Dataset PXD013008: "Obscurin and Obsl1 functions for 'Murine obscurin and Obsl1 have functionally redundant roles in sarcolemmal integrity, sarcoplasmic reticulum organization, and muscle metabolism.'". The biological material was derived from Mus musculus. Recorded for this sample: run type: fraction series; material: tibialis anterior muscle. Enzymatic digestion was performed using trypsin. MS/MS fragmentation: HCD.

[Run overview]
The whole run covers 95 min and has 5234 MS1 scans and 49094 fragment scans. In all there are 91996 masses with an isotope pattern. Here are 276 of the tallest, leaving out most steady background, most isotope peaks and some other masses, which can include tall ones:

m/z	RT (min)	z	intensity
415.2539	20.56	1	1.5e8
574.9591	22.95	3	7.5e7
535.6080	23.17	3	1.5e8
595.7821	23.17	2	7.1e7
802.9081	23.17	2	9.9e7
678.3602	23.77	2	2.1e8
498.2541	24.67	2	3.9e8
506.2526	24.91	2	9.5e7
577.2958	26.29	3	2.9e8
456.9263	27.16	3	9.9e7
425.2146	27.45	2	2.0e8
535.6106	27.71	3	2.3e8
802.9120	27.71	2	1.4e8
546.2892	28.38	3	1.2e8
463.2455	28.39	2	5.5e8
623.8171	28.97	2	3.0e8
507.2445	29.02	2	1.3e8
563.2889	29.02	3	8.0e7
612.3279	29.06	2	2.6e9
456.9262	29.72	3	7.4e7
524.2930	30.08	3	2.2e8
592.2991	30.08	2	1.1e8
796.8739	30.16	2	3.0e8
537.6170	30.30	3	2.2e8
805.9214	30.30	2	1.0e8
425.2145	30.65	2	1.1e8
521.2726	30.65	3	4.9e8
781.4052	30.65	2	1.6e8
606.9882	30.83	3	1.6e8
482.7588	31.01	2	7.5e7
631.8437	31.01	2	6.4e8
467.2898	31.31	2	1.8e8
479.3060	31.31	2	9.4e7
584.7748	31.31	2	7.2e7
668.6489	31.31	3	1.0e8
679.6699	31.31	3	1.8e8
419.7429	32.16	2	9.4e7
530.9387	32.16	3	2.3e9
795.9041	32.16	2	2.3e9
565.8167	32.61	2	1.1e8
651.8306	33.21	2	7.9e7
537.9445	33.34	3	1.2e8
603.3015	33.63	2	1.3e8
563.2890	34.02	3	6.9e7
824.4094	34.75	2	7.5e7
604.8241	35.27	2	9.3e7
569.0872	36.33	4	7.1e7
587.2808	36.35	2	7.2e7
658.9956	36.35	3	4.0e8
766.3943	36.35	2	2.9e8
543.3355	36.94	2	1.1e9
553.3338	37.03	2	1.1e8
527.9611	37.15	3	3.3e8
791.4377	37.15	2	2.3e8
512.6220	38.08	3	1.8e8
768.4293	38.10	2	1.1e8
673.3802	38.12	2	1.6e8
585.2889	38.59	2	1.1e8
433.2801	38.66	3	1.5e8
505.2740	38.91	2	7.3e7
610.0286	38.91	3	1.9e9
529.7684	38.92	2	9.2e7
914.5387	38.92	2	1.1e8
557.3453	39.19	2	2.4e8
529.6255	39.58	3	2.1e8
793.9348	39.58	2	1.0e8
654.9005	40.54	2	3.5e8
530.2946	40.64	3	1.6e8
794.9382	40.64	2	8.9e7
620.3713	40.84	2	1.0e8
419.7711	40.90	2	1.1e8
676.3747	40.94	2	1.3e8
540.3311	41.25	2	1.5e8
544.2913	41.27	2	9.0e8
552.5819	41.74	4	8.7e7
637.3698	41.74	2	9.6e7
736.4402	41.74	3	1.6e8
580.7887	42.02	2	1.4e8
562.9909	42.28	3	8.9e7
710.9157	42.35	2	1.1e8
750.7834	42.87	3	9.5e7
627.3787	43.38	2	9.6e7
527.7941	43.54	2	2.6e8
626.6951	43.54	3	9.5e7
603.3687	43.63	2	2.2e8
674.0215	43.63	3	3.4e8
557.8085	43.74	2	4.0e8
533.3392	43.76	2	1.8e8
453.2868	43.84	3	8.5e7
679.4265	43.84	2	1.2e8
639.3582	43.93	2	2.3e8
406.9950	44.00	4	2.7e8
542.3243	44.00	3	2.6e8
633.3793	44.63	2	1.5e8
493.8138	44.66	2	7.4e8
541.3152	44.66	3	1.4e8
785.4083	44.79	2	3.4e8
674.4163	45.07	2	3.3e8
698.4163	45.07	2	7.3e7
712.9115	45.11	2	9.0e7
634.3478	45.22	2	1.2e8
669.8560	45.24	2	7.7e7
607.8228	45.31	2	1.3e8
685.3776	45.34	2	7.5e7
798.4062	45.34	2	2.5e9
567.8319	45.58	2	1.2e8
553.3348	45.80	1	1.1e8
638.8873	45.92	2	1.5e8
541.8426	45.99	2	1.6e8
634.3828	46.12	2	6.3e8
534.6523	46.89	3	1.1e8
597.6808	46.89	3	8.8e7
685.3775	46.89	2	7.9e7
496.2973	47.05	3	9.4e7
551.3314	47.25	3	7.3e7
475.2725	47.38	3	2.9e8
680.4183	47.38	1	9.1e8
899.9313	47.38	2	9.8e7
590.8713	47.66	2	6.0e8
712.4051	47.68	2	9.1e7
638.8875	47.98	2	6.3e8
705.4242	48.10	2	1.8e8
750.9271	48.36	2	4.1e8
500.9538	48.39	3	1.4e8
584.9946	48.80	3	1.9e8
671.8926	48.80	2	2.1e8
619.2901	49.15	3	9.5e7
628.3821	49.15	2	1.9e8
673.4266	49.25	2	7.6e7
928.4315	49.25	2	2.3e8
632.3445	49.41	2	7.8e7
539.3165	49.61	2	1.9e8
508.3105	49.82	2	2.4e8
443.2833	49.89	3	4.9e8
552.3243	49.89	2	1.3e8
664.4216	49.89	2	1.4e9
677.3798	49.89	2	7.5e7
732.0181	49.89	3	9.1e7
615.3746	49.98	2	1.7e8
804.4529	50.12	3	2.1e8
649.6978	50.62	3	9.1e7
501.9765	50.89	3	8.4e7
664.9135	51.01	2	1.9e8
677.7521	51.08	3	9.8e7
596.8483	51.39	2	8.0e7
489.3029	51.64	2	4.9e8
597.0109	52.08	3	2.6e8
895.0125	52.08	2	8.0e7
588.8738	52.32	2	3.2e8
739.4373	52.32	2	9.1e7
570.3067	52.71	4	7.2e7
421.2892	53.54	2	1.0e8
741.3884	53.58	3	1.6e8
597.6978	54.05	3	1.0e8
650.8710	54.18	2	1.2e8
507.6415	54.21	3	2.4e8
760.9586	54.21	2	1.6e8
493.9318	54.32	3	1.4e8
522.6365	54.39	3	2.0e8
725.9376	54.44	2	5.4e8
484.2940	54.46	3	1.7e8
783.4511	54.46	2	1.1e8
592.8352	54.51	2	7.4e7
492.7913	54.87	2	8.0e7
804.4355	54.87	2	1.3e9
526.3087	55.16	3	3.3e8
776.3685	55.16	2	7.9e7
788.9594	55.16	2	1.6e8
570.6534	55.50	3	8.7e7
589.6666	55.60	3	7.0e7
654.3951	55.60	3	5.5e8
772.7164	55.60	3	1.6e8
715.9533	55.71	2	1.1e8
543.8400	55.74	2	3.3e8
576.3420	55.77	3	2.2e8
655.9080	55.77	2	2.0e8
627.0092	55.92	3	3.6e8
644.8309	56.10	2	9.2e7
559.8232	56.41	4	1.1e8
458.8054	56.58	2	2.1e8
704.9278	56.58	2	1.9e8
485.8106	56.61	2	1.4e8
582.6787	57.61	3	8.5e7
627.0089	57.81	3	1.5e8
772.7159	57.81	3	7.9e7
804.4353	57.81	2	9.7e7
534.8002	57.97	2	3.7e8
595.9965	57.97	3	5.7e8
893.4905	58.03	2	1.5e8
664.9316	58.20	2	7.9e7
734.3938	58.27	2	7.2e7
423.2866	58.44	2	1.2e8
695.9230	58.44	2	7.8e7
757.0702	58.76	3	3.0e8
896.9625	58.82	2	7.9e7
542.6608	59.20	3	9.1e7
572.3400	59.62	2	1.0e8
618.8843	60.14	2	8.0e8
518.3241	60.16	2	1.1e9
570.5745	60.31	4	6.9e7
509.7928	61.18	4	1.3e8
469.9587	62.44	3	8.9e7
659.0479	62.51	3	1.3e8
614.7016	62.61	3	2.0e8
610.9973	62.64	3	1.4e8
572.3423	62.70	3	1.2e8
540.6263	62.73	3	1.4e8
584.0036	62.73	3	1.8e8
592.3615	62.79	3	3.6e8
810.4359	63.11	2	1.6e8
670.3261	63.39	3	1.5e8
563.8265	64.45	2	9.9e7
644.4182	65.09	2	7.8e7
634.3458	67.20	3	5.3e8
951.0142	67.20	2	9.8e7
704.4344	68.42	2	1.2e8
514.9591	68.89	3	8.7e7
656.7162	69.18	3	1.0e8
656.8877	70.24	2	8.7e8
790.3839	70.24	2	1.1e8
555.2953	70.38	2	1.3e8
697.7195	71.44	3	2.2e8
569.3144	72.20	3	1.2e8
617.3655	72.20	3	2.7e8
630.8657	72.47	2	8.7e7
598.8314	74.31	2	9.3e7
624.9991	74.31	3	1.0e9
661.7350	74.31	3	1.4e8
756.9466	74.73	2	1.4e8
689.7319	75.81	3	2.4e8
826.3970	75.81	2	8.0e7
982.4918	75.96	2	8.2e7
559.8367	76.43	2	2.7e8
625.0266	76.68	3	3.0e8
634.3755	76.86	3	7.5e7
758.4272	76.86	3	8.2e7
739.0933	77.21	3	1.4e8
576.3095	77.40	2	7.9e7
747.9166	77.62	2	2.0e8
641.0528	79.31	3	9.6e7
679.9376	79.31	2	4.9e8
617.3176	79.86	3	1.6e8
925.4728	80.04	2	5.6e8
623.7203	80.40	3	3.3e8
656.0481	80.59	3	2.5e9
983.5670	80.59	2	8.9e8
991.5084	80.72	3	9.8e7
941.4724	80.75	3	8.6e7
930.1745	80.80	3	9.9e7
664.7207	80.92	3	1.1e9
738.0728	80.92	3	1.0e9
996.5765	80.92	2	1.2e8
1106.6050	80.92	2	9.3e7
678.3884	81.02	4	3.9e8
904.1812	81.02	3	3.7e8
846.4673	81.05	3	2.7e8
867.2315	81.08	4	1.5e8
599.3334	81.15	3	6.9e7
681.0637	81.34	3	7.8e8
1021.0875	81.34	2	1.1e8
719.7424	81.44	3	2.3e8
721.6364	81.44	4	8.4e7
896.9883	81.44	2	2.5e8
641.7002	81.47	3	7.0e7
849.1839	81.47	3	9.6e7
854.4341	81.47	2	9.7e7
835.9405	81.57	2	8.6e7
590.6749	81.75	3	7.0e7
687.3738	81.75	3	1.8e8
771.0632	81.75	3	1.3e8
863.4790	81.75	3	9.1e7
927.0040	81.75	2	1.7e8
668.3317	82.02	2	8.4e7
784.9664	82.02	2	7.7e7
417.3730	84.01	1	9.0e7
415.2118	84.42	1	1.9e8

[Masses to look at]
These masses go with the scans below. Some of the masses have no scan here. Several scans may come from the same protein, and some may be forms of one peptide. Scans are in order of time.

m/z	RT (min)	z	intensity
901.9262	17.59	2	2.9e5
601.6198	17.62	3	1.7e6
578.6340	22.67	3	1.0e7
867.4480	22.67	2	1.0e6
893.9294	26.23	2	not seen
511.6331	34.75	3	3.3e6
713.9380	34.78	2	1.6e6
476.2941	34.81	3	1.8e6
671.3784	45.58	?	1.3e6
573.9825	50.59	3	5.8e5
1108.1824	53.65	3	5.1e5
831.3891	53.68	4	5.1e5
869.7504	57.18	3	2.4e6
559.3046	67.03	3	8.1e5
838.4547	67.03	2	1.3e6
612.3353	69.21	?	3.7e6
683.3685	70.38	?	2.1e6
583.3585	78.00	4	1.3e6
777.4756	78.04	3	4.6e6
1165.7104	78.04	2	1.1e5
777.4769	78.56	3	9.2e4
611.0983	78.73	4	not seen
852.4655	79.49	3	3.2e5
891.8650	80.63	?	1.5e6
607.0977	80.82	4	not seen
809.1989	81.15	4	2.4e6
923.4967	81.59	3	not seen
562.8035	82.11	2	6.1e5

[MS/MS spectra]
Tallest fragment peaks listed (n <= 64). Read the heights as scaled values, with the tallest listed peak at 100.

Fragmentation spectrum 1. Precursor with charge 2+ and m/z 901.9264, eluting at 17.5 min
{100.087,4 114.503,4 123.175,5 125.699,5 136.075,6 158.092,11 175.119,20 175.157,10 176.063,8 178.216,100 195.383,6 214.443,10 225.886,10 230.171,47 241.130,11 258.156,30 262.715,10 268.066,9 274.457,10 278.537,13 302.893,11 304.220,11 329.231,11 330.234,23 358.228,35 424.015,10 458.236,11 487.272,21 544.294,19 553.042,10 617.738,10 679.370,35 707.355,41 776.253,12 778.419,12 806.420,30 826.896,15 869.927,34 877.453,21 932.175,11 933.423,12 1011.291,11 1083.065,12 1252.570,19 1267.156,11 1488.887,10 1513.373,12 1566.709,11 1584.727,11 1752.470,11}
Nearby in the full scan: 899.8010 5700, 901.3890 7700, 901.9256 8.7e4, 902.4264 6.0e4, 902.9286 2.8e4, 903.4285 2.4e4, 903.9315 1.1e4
Interpretation: (+229.16)-QEGYVASSTEAEM(+15.99)R
Probability: 99%
Fragment assignments: {"230.171": "tag ion", "707.355": "b_4", "358.228": "b_1", "869.927": "parent-CH4SO^2", "258.156": "y_2-CH4SO", "806.420": "b_5", "330.234": "a_1", "877.453": "b_6", "487.272": "b_2", "175.119": "y_1", "544.294": "b_3", "933.423": "y_9-CH4SO", "158.092": "y_1-NH3", "458.236": "y_4-CH4SO", "136.075": "immonium Y"}

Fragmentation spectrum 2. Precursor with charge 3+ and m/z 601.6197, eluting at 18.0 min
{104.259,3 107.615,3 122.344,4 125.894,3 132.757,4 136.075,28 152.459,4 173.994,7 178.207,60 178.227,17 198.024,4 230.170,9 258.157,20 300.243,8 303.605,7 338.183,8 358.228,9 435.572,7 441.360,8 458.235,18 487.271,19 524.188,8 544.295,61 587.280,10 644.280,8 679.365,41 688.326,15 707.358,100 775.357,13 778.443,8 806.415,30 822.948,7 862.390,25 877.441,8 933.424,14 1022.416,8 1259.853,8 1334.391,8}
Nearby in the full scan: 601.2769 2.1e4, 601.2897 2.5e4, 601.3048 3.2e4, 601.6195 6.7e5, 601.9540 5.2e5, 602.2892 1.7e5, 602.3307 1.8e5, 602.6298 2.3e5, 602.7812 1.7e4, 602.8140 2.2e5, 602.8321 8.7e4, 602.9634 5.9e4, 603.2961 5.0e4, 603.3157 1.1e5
Same neutral mass as scan 1, at another charge. Shared peaks include that scan's b_1, b_2, b_3, b_4 and b_5.
Interpretation: (+229.16)-QEGYVASSTEAEM(+15.99)R
Probability: 90%
Fragment assignments: {"707.358": "b_4", "544.295": "b_3", "679.365": "a_4", "806.415": "b_5", "136.075": "immonium Y", "862.390": "y_8-CH4SO", "258.157": "y_2-CH4SO", "487.271": "b_2", "458.235": "y_4-CH4SO", "688.326": "y_6-CH4SO", "933.424": "y_9-CH4SO", "775.357": "y_7-CH4SO", "587.280": "y_5-CH4SO", "230.170": "tag ion", "358.228": "b_1"}

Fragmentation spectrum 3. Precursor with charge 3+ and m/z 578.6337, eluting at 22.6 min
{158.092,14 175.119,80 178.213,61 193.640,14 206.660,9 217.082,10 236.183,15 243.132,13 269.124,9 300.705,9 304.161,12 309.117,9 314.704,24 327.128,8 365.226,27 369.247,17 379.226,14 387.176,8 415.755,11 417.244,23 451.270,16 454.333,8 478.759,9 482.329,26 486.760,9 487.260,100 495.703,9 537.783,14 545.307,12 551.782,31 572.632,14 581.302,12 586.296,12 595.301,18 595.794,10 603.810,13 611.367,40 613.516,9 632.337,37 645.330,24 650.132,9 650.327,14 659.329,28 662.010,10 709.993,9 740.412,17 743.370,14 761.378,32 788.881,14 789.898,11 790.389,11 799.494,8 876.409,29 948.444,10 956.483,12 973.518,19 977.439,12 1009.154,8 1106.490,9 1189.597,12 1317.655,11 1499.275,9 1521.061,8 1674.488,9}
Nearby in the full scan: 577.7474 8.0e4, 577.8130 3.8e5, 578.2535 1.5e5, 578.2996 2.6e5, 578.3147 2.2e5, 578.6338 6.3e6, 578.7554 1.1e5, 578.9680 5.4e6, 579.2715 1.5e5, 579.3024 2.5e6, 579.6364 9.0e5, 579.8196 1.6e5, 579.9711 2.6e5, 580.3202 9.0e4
Interpretation: (+229.16)-RLEETDESQLER
Probability: 99%
Fragment assignments: {"487.260": "b_6^2", "175.119": "y_1", "611.367": "b_3-NH3", "632.337": "y_5", "761.378": "y_6", "551.782": "b_7^2", "876.409": "y_7", "659.329": "b_9^2", "482.329": "b_2-NH3", "314.704": "b_3^2", "417.244": "y_3", "973.518": "b_6", "595.301": "b_8^2", "740.412": "b_4-NH3", "572.632": "parent-H2O^3", "158.092": "y_1-NH3", "379.226": "b_4^2", "743.370": "y_6-H2O", "650.327": "b_9-H2O^2", "193.640": "b_1^2", "243.132": "LE internal", "304.161": "y_2", "545.307": "y_4", "977.439": "y_8", "586.296": "b_8-H2O^2", "1189.597": "b_8", "956.483": "b_6-NH3", "1317.655": "b_9", "217.082": "TD internal", "1106.490": "y_9"}

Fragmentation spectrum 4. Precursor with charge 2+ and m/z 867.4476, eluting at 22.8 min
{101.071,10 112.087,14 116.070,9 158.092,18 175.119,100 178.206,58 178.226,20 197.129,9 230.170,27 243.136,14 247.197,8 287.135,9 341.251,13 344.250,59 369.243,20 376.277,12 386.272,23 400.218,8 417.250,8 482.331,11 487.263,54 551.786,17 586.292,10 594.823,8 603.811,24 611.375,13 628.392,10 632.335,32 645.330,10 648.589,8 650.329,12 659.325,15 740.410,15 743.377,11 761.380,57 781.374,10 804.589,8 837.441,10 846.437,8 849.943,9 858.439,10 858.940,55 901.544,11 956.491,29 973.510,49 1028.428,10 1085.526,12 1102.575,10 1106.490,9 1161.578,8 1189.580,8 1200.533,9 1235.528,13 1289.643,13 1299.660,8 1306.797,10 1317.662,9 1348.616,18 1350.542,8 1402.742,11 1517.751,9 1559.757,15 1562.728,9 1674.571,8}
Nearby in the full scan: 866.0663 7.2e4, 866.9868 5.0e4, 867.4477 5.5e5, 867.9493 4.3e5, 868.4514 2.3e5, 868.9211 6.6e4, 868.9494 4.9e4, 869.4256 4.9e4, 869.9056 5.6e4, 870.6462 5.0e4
The same neutral mass as scan 3, in a different charge state and at about the same time. Shared peaks include scan 3's b_8, b_9, b_9^2, y_1, y_3, y_5, y_6 and y_9.
Interpretation: (+229.16)-RLEETDESQLER
Probability: 99%
Fragment assignments: {"175.119": "y_1", "761.380": "y_6", "858.940": "parent-NH3^2", "487.263": "b_6^2", "973.510": "b_6", "632.335": "y_5", "956.491": "b_6-NH3", "230.170": "tag ion", "386.272": "b_1", "1348.616": "y_11", "158.092": "y_1-NH3", "551.786": "b_7^2", "659.325": "b_9^2", "1559.757": "b_11", "740.410": "b_4-NH3", "112.087": "immonium R-NH3", "243.136": "LE internal", "611.375": "b_3-NH3", "1235.528": "y_10", "1289.643": "a_9", "650.329": "b_9-H2O^2", "1085.526": "b_7-NH3", "482.331": "b_2-NH3", "743.377": "y_6-H2O", "628.392": "b_3", "858.439": "parent-H2O^2", "586.292": "b_8-H2O^2", "101.071": "immonium Q", "1102.575": "b_7", "287.135": "y_2-NH3", "1106.490": "y_9", "1317.662": "b_9", "1299.660": "b_9-H2O", "1189.580": "b_8", "417.250": "y_3", "400.218": "y_3-NH3"}

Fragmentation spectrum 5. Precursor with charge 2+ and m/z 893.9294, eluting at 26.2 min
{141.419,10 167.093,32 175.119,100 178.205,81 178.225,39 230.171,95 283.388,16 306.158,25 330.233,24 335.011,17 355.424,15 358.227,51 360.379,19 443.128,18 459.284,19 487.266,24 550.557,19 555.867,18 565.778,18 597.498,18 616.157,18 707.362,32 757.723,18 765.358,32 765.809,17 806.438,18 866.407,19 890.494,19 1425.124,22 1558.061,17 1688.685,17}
Relative to scan 2, this peptide measures about 15.99 Da lighter. Recurring here: scan 2's b_1, b_2 and b_4.
Interpretation: (+229.16)-QEGYVASSTEAEMR
Probability: 90%
Fragment assignments: {"175.119": "y_1", "230.171": "tag ion", "358.227": "b_1", "707.362": "b_4", "306.158": "y_2", "487.266": "b_2", "330.233": "a_1", "459.284": "a_2", "806.438": "b_5"}

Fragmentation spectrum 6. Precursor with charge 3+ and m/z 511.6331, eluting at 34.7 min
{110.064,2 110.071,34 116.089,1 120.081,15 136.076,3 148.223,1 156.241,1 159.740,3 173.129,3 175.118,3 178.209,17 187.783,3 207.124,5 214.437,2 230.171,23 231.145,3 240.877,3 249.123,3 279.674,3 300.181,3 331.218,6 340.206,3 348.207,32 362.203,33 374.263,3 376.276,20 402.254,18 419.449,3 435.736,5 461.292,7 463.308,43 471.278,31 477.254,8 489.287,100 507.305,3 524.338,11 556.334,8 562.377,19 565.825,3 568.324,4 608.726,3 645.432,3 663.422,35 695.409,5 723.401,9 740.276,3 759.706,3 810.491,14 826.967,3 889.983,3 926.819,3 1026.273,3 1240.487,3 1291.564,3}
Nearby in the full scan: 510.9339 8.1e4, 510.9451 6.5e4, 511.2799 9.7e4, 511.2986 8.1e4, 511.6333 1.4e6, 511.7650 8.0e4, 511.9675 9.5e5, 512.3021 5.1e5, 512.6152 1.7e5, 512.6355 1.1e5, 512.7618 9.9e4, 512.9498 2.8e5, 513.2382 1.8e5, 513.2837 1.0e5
Interpretation: (+229.16)-TASPHFTVSK(+229.16)
Probability: 99%
Fragment assignments: {"489.287": "b_3", "463.308": "y_2", "663.422": "y_4", "110.071": "immonium H", "362.203": "b_5^2", "471.278": "b_3-H2O", "230.171": "tag ion", "376.276": "y_1", "562.377": "y_3", "402.254": "b_2", "120.081": "immonium F", "810.491": "y_5", "723.401": "b_5", "477.254": "b_7-H2O^2", "461.292": "a_3", "331.218": "b_1", "695.409": "a_5", "435.736": "b_6^2", "568.324": "b_4-H2O", "249.123": "FT internal", "374.263": "a_2"}

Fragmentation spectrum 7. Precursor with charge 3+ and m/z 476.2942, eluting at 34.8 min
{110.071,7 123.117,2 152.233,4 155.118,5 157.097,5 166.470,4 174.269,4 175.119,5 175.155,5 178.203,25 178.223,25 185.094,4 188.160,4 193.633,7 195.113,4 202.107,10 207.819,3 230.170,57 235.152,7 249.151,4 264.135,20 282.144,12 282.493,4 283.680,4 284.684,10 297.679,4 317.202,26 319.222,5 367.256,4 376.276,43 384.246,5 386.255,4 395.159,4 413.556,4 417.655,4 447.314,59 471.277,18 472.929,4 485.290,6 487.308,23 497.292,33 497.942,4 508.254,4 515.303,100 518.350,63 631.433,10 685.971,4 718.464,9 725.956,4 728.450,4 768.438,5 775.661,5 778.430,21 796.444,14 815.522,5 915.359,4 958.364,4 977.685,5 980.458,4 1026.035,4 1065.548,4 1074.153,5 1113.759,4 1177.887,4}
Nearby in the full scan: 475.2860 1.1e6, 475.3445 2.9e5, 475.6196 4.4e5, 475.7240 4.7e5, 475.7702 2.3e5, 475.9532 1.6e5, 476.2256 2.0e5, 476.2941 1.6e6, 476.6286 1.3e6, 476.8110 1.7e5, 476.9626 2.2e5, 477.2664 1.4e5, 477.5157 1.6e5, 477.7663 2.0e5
Interpretation: (+229.16)-SPTPPSIAAK(+229.16)
Probability: 99%
Fragment assignments: {"515.303": "b_3", "518.350": "y_3", "447.314": "y_2", "230.170": "tag ion", "376.276": "y_1", "497.292": "b_3-H2O", "317.202": "b_1", "487.308": "a_3", "778.430": "b_6-H2O", "264.135": "PPS-H2O internal", "796.444": "b_6", "282.144": "PPS internal", "631.433": "y_4", "718.464": "y_5", "815.522": "y_6", "157.097": "PS-CO internal", "195.113": "PP internal", "386.255": "a_2", "185.094": "PS internal"}

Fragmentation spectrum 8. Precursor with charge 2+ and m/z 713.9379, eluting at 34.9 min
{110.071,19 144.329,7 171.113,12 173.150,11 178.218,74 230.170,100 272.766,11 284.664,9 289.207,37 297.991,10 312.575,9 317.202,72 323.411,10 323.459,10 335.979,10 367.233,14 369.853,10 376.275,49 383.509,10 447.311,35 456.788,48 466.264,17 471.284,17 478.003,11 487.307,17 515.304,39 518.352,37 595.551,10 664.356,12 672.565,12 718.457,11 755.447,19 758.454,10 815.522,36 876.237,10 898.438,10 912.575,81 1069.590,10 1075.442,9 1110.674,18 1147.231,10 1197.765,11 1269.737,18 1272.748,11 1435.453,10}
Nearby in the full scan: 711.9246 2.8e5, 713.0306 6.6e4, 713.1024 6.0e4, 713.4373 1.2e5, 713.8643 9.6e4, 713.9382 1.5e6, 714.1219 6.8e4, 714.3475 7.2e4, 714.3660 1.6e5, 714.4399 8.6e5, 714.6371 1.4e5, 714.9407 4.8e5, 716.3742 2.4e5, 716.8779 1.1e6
The same neutral mass as scan 7, in a different charge state and at about the same time. Recurring here: scan 7's b_1, b_3, y_1, y_2, y_3, y_5 and y_6.
Interpretation: (+229.16)-SPTPPSIAAK(+229.16)
Probability: 99%
Fragment assignments: {"230.170": "tag ion", "912.575": "y_7", "317.202": "b_1", "376.275": "y_1", "456.788": "y_7^2", "515.304": "b_3", "518.352": "y_3", "289.207": "a_1", "815.522": "y_6", "447.311": "y_2", "1110.674": "y_9", "466.264": "PPSIA internal", "487.307": "a_3", "718.457": "y_5"}

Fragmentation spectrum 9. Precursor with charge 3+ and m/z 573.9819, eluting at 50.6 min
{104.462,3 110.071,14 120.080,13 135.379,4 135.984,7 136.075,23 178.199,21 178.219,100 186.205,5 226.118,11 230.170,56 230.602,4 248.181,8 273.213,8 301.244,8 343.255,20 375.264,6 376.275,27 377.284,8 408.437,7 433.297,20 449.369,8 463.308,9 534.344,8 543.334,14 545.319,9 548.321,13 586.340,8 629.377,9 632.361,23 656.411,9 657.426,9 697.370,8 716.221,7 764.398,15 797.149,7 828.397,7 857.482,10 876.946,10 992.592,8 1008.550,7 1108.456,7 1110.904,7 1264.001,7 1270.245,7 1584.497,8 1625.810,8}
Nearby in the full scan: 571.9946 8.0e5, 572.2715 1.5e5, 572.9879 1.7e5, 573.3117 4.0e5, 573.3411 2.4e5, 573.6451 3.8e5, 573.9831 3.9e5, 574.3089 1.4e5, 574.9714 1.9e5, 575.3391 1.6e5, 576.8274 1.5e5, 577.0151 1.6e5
Interpretation: (+229.16)-LW(+15.99)SPQVSEDGK(+229.16)
Probability: 90%
Fragment assignments: {"230.170": "tag ion", "376.275": "y_1", "632.361": "b_3", "433.297": "y_2", "343.255": "b_1", "764.398": "y_5", "548.321": "y_3", "857.482": "b_5", "545.319": "b_2"}

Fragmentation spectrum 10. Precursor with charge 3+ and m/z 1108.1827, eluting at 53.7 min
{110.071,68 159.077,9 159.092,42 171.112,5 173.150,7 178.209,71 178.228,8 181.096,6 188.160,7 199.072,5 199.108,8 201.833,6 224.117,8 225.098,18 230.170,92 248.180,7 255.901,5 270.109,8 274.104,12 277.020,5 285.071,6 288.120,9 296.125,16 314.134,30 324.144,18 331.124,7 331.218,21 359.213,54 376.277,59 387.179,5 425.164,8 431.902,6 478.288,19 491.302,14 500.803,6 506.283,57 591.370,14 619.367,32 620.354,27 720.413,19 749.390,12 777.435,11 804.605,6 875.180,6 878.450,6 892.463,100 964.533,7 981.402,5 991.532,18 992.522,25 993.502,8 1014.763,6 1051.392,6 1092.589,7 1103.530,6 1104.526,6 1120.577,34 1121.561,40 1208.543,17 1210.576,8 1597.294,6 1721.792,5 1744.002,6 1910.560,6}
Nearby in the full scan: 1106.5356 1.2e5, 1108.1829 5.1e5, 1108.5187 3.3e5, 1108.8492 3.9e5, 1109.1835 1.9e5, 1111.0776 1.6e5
Interpretation: (+229.16)-EFITGDVEPTDAESAWHSENEEEDK(+229.16)
Probability: 99%
Fragment assignments: {"892.463": "b_6", "230.170": "tag ion", "110.071": "immonium H", "376.277": "y_1", "506.283": "b_2", "359.213": "b_1", "159.092": "immonium W", "1120.577": "b_8", "619.367": "b_3", "314.134": "PTD internal", "331.218": "a_1", "720.413": "b_4", "478.288": "a_2", "324.144": "WH internal", "991.532": "b_7", "225.098": "HS internal", "1208.543": "y_8", "296.125": "PTD-H2O internal", "491.302": "y_2", "591.370": "a_3", "274.104": "TGD internal", "749.390": "y_4", "777.435": "b_5", "159.077": "TG internal", "288.120": "TDA internal", "270.109": "TDA-H2O internal", "199.108": "PT internal", "331.124": "SEN internal", "181.096": "PT-H2O internal", "171.112": "PT-CO internal"}

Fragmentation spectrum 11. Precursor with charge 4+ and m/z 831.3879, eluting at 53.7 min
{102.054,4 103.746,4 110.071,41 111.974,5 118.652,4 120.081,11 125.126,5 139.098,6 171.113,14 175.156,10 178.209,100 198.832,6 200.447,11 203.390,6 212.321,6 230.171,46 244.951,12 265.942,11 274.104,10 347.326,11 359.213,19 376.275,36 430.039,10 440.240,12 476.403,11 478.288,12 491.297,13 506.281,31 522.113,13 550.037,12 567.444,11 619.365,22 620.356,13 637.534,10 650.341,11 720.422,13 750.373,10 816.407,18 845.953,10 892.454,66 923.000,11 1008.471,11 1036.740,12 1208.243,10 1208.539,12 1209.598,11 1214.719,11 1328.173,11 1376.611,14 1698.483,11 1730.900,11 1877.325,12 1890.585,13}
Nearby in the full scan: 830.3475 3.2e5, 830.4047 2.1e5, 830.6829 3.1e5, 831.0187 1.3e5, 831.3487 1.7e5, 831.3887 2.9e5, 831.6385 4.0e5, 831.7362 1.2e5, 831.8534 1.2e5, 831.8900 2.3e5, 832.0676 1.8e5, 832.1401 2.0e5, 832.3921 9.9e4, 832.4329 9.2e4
Same neutral mass as scan 10, at another charge and at about the same time. Shared peaks include that scan's b_1, b_2, b_3, b_4, b_6, y_1, y_2 and y_8.
Interpretation: (+229.16)-EFITGDVEPTDAESAWHSENEEEDK(+229.16)
Probability: 90%
Fragment assignments: {"892.454": "b_6", "230.171": "tag ion", "110.071": "immonium H", "376.275": "y_1", "506.281": "b_2", "619.365": "b_3", "359.213": "b_1", "720.422": "b_4", "491.297": "y_2", "620.356": "y_3", "1208.539": "y_8", "478.288": "a_2", "120.081": "immonium F", "274.104": "TGD internal", "102.054": "immonium E"}

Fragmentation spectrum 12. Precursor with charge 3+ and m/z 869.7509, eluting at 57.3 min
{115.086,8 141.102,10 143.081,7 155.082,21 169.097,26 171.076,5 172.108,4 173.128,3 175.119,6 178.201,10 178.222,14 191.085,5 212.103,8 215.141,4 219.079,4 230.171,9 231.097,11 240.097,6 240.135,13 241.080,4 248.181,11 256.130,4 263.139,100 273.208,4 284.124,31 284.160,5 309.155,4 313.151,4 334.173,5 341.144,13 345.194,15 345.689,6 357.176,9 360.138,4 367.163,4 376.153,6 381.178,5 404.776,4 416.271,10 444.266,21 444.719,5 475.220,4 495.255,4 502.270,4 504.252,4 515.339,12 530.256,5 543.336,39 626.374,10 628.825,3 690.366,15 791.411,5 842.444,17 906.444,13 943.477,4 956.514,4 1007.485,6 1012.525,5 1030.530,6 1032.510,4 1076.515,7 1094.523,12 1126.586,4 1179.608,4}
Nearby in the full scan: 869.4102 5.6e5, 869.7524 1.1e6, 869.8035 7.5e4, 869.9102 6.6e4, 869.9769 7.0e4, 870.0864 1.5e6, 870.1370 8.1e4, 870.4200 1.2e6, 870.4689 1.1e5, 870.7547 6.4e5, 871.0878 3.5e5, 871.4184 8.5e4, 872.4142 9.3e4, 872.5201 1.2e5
Interpretation: (+229.16)-DVVM(+15.99)TDTSITEEQAGPGEPAAPF
Probability: 99%
Fragment assignments: {"263.139": "y_2", "543.336": "b_3", "284.124": "PGE internal", "169.097": "PA internal", "444.266": "b_2", "155.082": "GP internal", "842.444": "b_6-CH4SO", "345.194": "b_1", "690.366": "b_4", "906.444": "b_6", "240.135": "PAA internal", "341.144": "GPGE internal", "515.339": "a_3", "1094.523": "b_8", "231.097": "TE internal", "141.102": "PA-CO internal", "416.271": "a_2", "626.374": "b_4-CH4SO", "230.171": "tag ion", "115.086": "AA-CO internal", "212.103": "GPG internal", "1076.515": "b_8-H2O", "143.081": "AA internal", "1030.530": "b_8-CH4SO", "1007.485": "b_7", "791.411": "b_5", "381.178": "PGEP internal", "334.173": "y_3", "502.270": "y_5", "360.138": "TEE internal", "215.141": "IT internal"}

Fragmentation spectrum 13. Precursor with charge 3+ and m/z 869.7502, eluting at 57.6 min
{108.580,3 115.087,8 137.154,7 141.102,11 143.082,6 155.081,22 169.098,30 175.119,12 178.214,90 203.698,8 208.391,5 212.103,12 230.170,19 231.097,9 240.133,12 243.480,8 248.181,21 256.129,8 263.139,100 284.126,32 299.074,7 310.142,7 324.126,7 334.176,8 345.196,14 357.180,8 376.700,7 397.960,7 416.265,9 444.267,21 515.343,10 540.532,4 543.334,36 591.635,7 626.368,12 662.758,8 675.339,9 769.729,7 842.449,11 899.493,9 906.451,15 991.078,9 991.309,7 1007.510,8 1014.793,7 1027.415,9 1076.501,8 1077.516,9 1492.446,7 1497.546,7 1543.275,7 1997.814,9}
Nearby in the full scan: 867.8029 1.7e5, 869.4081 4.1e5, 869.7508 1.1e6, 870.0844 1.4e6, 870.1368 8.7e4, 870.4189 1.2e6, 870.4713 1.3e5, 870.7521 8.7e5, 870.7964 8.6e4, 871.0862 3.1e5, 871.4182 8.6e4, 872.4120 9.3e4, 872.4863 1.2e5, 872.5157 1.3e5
Same precursor as scan 12 and at about the same time. Recurring here: that scan's b_1, b_2, b_3, b_6, y_2 and y_3.
Interpretation: (+229.16)-DVVM(+15.99)TDTSITEEQAGPGEPAAPF
Probability: 90%
Fragment assignments: {"263.139": "y_2", "543.334": "b_3", "284.126": "PGE internal", "444.267": "b_2", "230.170": "tag ion", "906.451": "b_6", "345.196": "b_1", "212.103": "GPG internal", "626.368": "b_4-CH4SO", "240.133": "PAA internal", "842.449": "b_6-CH4SO", "515.343": "a_3", "416.265": "a_2", "334.176": "y_3", "1007.510": "b_7", "1076.501": "b_8-H2O"}

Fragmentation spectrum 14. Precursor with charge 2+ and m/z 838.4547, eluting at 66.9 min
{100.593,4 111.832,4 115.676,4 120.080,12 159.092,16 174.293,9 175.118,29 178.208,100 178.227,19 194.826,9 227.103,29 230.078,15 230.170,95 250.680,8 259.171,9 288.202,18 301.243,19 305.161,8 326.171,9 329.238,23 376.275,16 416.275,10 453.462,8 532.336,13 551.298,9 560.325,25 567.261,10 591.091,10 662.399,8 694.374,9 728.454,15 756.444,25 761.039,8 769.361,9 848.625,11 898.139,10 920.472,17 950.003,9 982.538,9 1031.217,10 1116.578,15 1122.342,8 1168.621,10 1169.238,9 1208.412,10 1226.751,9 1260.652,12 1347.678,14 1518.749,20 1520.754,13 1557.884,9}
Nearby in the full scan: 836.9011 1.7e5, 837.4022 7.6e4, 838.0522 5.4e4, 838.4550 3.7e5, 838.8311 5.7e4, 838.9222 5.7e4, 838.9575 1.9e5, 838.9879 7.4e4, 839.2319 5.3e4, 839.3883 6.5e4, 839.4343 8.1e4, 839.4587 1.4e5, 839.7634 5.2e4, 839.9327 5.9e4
Interpretation: (+229.16)-VSGSPVPEVSWFR
Probability: 99%
Fragment assignments: {"230.170": "tag ion", "175.118": "y_1", "560.325": "b_4", "756.444": "b_6", "329.238": "b_1", "301.243": "a_1", "920.472": "y_7", "159.092": "immonium W", "1116.578": "y_9", "728.454": "a_6", "1347.678": "y_12", "1260.652": "y_11", "120.080": "immonium F", "416.275": "b_2", "1168.621": "b_10", "694.374": "y_5", "326.171": "VPE internal", "982.538": "b_8", "305.161": "y_2-NH3"}

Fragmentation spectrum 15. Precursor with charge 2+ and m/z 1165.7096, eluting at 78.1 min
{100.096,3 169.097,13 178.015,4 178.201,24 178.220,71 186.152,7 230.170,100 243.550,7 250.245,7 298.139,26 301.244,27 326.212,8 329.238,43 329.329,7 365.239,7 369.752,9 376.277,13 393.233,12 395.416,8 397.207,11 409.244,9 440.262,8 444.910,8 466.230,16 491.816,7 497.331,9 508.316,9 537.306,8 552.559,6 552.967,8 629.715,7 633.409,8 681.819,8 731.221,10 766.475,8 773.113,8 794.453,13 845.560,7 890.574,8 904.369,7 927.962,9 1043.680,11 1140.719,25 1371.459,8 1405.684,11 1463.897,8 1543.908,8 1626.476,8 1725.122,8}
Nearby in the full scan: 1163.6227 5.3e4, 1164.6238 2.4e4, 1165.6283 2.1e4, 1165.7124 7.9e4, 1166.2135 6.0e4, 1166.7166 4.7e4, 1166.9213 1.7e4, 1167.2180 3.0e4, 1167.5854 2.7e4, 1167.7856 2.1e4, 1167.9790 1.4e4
Interpretation: (+229.16)-VPAPAEVPVTPPTLVSGLK(+229.16)
Probability: 90%
Fragment assignments: {"230.170": "tag ion", "329.238": "b_1", "301.244": "a_1", "298.139": "PAE internal", "1140.719": "y_9", "466.230": "PAPAE internal", "794.453": "b_6", "376.277": "y_1", "397.207": "PAEV internal", "1043.680": "y_8", "409.244": "PPTL internal", "497.331": "b_3", "508.316": "PPTLV internal", "633.409": "y_4", "845.560": "y_6"}

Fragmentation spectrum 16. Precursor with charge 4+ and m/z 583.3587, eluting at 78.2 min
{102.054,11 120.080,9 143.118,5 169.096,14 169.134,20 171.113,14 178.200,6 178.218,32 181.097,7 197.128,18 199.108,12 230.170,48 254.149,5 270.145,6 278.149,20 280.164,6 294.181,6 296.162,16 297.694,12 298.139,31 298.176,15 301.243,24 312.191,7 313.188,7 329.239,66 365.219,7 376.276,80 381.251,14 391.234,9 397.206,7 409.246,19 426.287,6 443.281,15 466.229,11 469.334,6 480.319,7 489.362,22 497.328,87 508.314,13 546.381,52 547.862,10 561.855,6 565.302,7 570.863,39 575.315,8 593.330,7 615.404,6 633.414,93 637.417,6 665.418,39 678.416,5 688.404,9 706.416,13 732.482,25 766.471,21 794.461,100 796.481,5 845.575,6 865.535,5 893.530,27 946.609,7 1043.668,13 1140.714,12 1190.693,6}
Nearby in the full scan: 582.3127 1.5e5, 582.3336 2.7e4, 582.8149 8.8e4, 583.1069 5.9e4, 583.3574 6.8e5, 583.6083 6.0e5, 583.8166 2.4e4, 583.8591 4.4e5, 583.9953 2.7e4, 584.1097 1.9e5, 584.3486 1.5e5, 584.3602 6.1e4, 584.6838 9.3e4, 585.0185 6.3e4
The same neutral mass as scan 15, in a different charge state and at about the same time. The peaks in common include scan 15's b_1, b_3, b_6, y_1, y_4, y_8 and y_9.
Interpretation: (+229.16)-VPAPAEVPVTPPTLVSGLK(+229.16)
Probability: 99%
Fragment assignments: {"794.461": "b_6", "633.414": "y_4", "497.328": "b_3", "376.276": "y_1", "329.239": "b_1", "546.381": "y_3", "230.170": "tag ion", "570.863": "y_9^2", "665.418": "b_5", "298.139": "PAE internal", "893.530": "b_7", "732.482": "y_5", "301.243": "a_1", "489.362": "y_2", "766.471": "a_6", "278.149": "TPP-H2O internal", "169.134": "VP-CO internal", "409.246": "PPTL internal", "197.128": "VP internal", "296.162": "TPP internal", "298.176": "PVT internal", "171.113": "GL internal", "169.096": "PA internal", "1043.668": "y_8", "508.314": "PPTLV internal", "1140.714": "y_9", "199.108": "TP internal", "466.229": "PAPAE internal", "102.054": "immonium E", "312.191": "PTL internal", "181.097": "TP-H2O internal", "946.609": "y_7", "565.302": "PAPAEV internal", "397.206": "PAEV internal", "593.330": "PAEVPV internal", "615.404": "y_4-H2O", "1190.693": "b_10", "469.334": "a_3", "280.164": "PVT-H2O internal", "561.855": "y_9-H2O^2", "294.181": "PTL-H2O internal", "426.287": "b_2", "865.535": "a_7", "143.118": "GL-CO internal"}

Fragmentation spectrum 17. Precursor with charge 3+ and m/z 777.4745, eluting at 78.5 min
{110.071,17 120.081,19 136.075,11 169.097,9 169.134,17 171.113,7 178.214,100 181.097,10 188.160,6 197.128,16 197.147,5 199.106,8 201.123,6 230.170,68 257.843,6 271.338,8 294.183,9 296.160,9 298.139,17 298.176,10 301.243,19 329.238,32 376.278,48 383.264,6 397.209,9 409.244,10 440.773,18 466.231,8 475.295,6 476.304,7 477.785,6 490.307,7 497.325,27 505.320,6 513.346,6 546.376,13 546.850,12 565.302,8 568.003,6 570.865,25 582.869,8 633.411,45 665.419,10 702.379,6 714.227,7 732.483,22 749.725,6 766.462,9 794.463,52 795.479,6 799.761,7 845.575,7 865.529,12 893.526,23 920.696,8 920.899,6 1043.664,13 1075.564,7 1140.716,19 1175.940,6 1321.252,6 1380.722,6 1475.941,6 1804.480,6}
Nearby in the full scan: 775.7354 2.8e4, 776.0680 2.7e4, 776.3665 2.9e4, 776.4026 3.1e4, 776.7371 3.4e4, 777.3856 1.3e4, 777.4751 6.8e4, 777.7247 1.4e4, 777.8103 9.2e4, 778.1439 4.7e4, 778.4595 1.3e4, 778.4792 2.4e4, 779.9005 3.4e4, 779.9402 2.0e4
Same neutral mass as scan 15, in a different charge state and at about the same time. Recurring here: scan 15's b_1, b_3, b_6, y_1, y_4, y_6, y_8 and y_9.
Interpretation: (+229.16)-VPAPAEVPVTPPTLVSGLK(+229.16)
Probability: 99%
Fragment assignments: {"230.170": "tag ion", "794.463": "b_6", "376.278": "y_1", "633.411": "y_4", "329.238": "b_1", "497.325": "b_3", "570.865": "y_9^2", "893.526": "b_7", "732.483": "y_5", "301.243": "a_1", "1140.716": "y_9", "298.139": "PAE internal", "1043.664": "y_8", "546.376": "y_3", "865.529": "a_7", "298.176": "PVT internal", "409.244": "PPTL internal", "665.419": "b_5", "296.160": "TPP internal", "397.209": "PAEV internal", "766.462": "a_6", "565.302": "PAPAEV internal", "466.231": "PAPAE internal", "845.575": "y_6"}

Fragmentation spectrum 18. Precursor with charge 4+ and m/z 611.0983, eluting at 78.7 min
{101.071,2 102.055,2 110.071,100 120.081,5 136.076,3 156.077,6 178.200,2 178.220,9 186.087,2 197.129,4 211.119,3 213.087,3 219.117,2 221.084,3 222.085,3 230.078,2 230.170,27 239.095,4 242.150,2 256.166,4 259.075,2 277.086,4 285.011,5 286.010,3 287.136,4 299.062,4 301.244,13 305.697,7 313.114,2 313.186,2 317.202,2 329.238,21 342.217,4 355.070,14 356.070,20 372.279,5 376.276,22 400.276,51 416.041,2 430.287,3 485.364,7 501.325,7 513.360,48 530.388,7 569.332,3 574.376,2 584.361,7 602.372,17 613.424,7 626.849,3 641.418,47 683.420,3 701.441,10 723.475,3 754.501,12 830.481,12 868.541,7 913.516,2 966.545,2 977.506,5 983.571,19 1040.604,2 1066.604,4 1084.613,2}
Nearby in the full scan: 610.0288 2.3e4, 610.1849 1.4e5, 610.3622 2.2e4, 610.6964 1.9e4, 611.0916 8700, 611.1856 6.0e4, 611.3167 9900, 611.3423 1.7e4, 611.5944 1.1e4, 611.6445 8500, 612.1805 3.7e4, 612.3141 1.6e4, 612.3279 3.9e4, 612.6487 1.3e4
Interpretation: (+229.16)-SIATVEM(+15.99)VIDGATGQLPHK(+229.16)
Probability: 90%
Fragment assignments: {"110.071": "immonium H", "230.170": "tag ion", "376.276": "y_1", "602.372": "b_4", "830.481": "b_6", "701.441": "b_5", "584.361": "b_4-H2O", "305.697": "y_3^2", "501.325": "b_3", "977.506": "b_7", "287.136": "TGQ internal", "569.332": "y_9^2", "430.287": "b_2", "723.475": "y_4", "683.420": "b_5-H2O", "626.849": "y_10^2", "101.071": "immonium Q", "574.376": "a_4", "913.516": "b_7-CH4SO", "102.055": "immonium E", "317.202": "b_1"}

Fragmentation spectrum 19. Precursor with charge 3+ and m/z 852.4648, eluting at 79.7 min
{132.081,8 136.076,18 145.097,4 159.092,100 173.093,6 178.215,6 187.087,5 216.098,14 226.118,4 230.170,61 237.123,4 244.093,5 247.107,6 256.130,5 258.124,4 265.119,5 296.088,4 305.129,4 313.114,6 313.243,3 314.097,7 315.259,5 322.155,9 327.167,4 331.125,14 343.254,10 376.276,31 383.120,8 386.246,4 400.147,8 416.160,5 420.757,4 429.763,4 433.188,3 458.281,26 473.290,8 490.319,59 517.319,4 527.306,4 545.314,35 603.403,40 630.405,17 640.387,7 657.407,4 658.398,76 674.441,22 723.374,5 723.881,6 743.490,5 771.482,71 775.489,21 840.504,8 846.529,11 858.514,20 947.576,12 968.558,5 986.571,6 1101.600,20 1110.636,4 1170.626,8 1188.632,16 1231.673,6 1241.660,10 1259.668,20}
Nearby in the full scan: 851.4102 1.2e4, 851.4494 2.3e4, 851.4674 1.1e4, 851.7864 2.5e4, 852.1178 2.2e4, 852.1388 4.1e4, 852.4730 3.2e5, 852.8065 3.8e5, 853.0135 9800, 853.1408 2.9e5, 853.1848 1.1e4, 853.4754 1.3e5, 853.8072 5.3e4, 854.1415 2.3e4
Interpretation: (+229.16)-IDSIISQDSAWYTATAINK(+229.16)
Probability: 99%
Fragment assignments: {"159.092": "immonium W", "658.398": "b_4", "771.482": "b_5", "230.170": "tag ion", "490.319": "y_2", "603.403": "y_3", "545.314": "b_3", "376.276": "y_1", "458.281": "b_2", "674.441": "y_4", "775.489": "y_5", "1259.668": "b_10", "1101.600": "b_8", "858.514": "b_6", "136.076": "immonium Y", "630.405": "a_4", "1188.632": "b_9", "216.098": "SQ internal", "331.125": "SQD internal", "947.576": "y_7", "846.529": "y_6", "1241.660": "b_10-H2O", "343.254": "b_1", "840.504": "b_6-H2O", "473.290": "y_2-NH3", "1170.626": "b_9-H2O", "640.387": "b_4-H2O", "313.114": "SQD-H2O internal", "986.571": "b_7", "173.093": "TA internal", "1231.673": "a_10", "247.107": "YT-H2O internal", "315.259": "a_1", "968.558": "b_7-H2O", "265.119": "YT internal", "743.490": "a_5", "244.093": "QD internal", "145.097": "TA-CO internal", "517.319": "a_3", "657.407": "y_4-NH3", "1110.636": "y_8", "527.306": "b_3-H2O", "258.124": "AW internal", "237.123": "YT-CO internal"}

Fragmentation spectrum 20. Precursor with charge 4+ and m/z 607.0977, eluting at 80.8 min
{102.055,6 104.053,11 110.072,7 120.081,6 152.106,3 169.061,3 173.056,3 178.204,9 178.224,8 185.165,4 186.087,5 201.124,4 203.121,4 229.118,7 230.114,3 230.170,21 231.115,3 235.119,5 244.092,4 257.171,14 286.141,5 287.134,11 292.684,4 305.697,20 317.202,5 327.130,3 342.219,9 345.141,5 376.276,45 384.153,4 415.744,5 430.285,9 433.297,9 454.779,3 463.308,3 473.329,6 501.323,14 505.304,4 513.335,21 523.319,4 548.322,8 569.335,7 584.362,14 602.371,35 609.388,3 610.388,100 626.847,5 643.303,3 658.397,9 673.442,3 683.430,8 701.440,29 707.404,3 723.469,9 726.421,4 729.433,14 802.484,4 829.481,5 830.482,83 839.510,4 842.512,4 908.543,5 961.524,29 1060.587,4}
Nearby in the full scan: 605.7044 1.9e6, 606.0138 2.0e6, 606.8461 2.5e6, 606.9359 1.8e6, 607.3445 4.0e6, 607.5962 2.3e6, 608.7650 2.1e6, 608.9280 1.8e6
Relative to scan 18, this peptide measures about 16.00 Da lighter. Shared peaks include that scan's b_4, b_5, b_6, y_1, y_3^2, y_4, y_9^2 and y_10^2. Moved by the same mass: scan 18's b_7 to 961.524.
Interpretation: (+229.16)-SIATVEMVIDGATGQLPHK(+229.16)
Probability: 90%
Fragment assignments: {"610.388": "y_3", "830.482": "b_6", "376.276": "y_1", "602.371": "b_4", "961.524": "b_7", "701.440": "b_5", "230.170": "tag ion", "513.335": "y_2", "305.697": "y_3^2", "501.323": "b_3", "584.362": "b_4-H2O", "257.171": "y_2^2", "287.134": "TGQ internal", "104.053": "immonium M", "430.285": "b_2", "723.469": "y_4", "683.430": "b_5-H2O", "569.335": "y_9^2", "229.118": "VE internal", "110.072": "immonium H", "102.055": "immonium E", "473.329": "a_3", "626.847": "y_10^2", "286.141": "IDG internal", "345.141": "DGAT internal", "317.202": "b_1", "186.087": "GQ internal", "235.119": "PH internal", "802.484": "a_6", "1060.587": "b_8", "203.121": "MV-CO internal", "244.092": "DGA internal", "201.124": "TV internal", "505.304": "y_7^2", "231.115": "MV internal", "673.442": "a_5", "230.114": "GAT internal", "173.056": "DG internal", "454.779": "y_6^2"}

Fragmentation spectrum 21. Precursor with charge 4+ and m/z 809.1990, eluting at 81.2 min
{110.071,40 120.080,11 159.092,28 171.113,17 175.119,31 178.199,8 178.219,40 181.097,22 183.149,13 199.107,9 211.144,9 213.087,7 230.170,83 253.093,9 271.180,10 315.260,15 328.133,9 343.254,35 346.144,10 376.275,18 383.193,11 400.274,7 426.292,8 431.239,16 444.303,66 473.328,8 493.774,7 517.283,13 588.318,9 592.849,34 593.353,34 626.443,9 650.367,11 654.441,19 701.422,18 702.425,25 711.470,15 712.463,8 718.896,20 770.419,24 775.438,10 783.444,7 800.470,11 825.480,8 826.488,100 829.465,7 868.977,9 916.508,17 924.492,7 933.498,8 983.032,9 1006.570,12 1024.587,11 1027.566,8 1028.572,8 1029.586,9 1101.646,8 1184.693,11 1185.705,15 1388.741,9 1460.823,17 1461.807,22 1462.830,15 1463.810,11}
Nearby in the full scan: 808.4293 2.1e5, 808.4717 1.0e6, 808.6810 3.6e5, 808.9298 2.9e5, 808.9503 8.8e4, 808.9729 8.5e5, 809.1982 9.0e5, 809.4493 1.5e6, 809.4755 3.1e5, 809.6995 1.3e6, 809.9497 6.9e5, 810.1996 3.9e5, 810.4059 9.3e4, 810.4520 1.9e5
Interpretation: (+229.16)-LTPIGDPTM(+15.99)VVEWLHDGK(+229.16)PLEAANR
Probability: 65%
Runners-up: (+229.16)-LTPIGDPTMVVEW(+15.99)LHDGK(+229.16)PLEAANR, probability 25%
Fragment assignments for the leading candidate: {"826.488": "b_6", "230.170": "tag ion", "444.303": "b_2", "110.071": "immonium H", "343.254": "b_1", "593.353": "y_9^2 M+1", "592.849": "y_9^2", "175.119": "y_1", "159.092": "immonium W", "770.419": "y_7", "181.097": "TP-H2O internal", "718.896": "y_11^2", "654.441": "b_4", "171.113": "IG internal", "431.239": "y_4", "315.260": "a_1", "1185.705": "y_9 M+1", "711.470": "b_5", "183.149": "PI-CO internal", "1006.570": "b_8-H2O", "1184.693": "y_9", "1024.587": "b_8", "650.367": "y_10^2", "383.193": "PIGD internal", "775.438": "y_12^2", "346.144": "PTM(+15.99) internal", "211.144": "PI internal", "199.107": "TP internal", "626.443": "a_4", "328.133": "PTM(+15.99)-H2O internal", "253.093": "HD internal", "426.292": "b_2-H2O", "213.087": "DP internal", "924.492": "y_14-NH3^2"}

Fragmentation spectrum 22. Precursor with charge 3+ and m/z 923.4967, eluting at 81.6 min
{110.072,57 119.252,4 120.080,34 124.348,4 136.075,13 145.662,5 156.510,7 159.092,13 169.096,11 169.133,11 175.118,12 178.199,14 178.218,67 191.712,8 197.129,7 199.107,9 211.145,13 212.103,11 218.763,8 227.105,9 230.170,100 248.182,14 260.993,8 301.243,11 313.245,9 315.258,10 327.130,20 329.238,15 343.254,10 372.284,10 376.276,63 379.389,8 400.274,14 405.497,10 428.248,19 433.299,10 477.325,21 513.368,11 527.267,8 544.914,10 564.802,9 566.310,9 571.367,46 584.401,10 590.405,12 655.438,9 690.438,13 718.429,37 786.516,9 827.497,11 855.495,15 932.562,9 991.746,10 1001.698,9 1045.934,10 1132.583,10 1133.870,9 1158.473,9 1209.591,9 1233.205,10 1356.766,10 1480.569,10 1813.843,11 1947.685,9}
Interpretation: (+229.16)-VLEFHFEPNDYFTNPVLTK(+229.16)
Probability: 99%
Fragment assignments: {"230.170": "tag ion", "376.276": "y_1", "110.072": "immonium H", "571.367": "b_3", "718.429": "b_4", "120.080": "immonium F", "477.325": "y_2", "327.130": "PND internal", "428.248": "b_5^2", "855.495": "b_5", "329.238": "b_1", "136.075": "immonium Y", "690.438": "a_4", "590.405": "y_3", "301.243": "a_1", "827.497": "a_5", "566.310": "b_7^2", "786.516": "y_5"}

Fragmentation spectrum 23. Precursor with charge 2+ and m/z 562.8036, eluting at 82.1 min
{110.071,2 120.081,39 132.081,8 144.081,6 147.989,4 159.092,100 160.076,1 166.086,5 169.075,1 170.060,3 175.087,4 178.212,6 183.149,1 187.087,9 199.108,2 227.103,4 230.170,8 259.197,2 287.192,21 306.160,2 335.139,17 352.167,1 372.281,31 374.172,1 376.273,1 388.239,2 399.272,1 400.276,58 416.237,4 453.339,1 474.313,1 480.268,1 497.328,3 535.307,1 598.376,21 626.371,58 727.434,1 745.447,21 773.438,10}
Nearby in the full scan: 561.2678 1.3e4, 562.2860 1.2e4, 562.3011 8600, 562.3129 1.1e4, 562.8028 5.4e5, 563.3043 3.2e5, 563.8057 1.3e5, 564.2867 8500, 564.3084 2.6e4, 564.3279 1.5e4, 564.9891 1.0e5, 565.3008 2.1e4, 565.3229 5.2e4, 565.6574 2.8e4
Interpretation: (+229.16)-GIPEFWF
Probability: 99%
Fragment assignments: {"159.092": "immonium W", "400.276": "b_2", "626.371": "b_4", "120.081": "immonium F", "372.281": "a_2", "598.376": "a_4", "287.192": "b_1", "745.447": "a_5", "773.438": "b_5", "230.170": "tag ion", "166.086": "y_1", "227.103": "PE internal", "497.328": "b_3", "259.197": "a_1", "199.108": "PE-CO internal", "352.167": "y_2", "374.172": "PEF internal"}

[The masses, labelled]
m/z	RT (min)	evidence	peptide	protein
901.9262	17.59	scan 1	(+229.16)-QEGYVASSTEAEM(+15.99)R	Ttn
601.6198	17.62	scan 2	(+229.16)-QEGYVASSTEAEM(+15.99)R	Ttn
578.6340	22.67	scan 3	(+229.16)-RLEETDESQLER	Ttn
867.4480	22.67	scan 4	(+229.16)-RLEETDESQLER	Ttn
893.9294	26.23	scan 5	(+229.16)-QEGYVASSTEAEMR	Ttn
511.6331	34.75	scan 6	(+229.16)-TASPHFTVSK(+229.16)	Ttn
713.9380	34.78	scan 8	(+229.16)-SPTPPSIAAK(+229.16)	Ttn
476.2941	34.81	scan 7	(+229.16)-SPTPPSIAAK(+229.16)	Ttn
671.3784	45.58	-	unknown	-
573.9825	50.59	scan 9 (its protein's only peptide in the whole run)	(+229.16)-LW(+15.99)SPQVSEDGK(+229.16)	Pdlim3 (rests on one peptide)
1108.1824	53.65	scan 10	(+229.16)-EFITGDVEPTDAESAWHSENEEEDK(+229.16)	Nap1l4
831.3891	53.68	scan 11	(+229.16)-EFITGDVEPTDAESAWHSENEEEDK(+229.16)	Nap1l4
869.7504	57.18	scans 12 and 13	(+229.16)-DVVM(+15.99)TDTSITEEQAGPGEPAAPF	Ttn
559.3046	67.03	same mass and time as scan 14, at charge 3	(+229.16)-VSGSPVPEVSWFR	Ttn
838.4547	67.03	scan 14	(+229.16)-VSGSPVPEVSWFR	Ttn
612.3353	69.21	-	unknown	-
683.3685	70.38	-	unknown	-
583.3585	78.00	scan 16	(+229.16)-VPAPAEVPVTPPTLVSGLK(+229.16)	Ttn
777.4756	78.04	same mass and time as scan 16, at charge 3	(+229.16)-VPAPAEVPVTPPTLVSGLK(+229.16)	Ttn
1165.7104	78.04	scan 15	(+229.16)-VPAPAEVPVTPPTLVSGLK(+229.16)	Ttn
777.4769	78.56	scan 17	(+229.16)-VPAPAEVPVTPPTLVSGLK(+229.16)	Ttn
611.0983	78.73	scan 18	(+229.16)-SIATVEM(+15.99)VIDGATGQLPHK(+229.16)	Ttn
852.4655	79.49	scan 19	(+229.16)-IDSIISQDSAWYTATAINK(+229.16)	Ttn
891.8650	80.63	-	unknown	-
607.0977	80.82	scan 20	(+229.16)-SIATVEMVIDGATGQLPHK(+229.16)	Ttn
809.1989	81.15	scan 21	(+229.16)-LTPIGDPTM(+15.99)VVEWLHDGK(+229.16)PLEAANR (site uncertain)	Ttn
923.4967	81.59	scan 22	(+229.16)-VLEFHFEPNDYFTNPVLTK(+229.16)	Nap1l4
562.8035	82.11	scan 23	(+229.16)-GIPEFWF	Nap1l4

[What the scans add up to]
- Scans 1, 2, 3, 4, 5, 6, 7, 8, 12, 13, 14, 15, 16, 17, 18, 19, 20 and 21: 10 peptides of Titin (Ttn, A2ASS6). These scans cover residues 29-41, 233-251, 264-273, 346-359, 812-821, 935-953, 1063-1085, 1448-1459, 1623-1641 and 1732-1756 of its 35213 residues.
- Scans 10, 11, 22 and 23: 3 peptides of Nucleosome assembly protein 1-like 4 (Nap1l4, Q78ZA7). These scans cover residues 108-132, 158-164 and 205-223 of its 375 residues.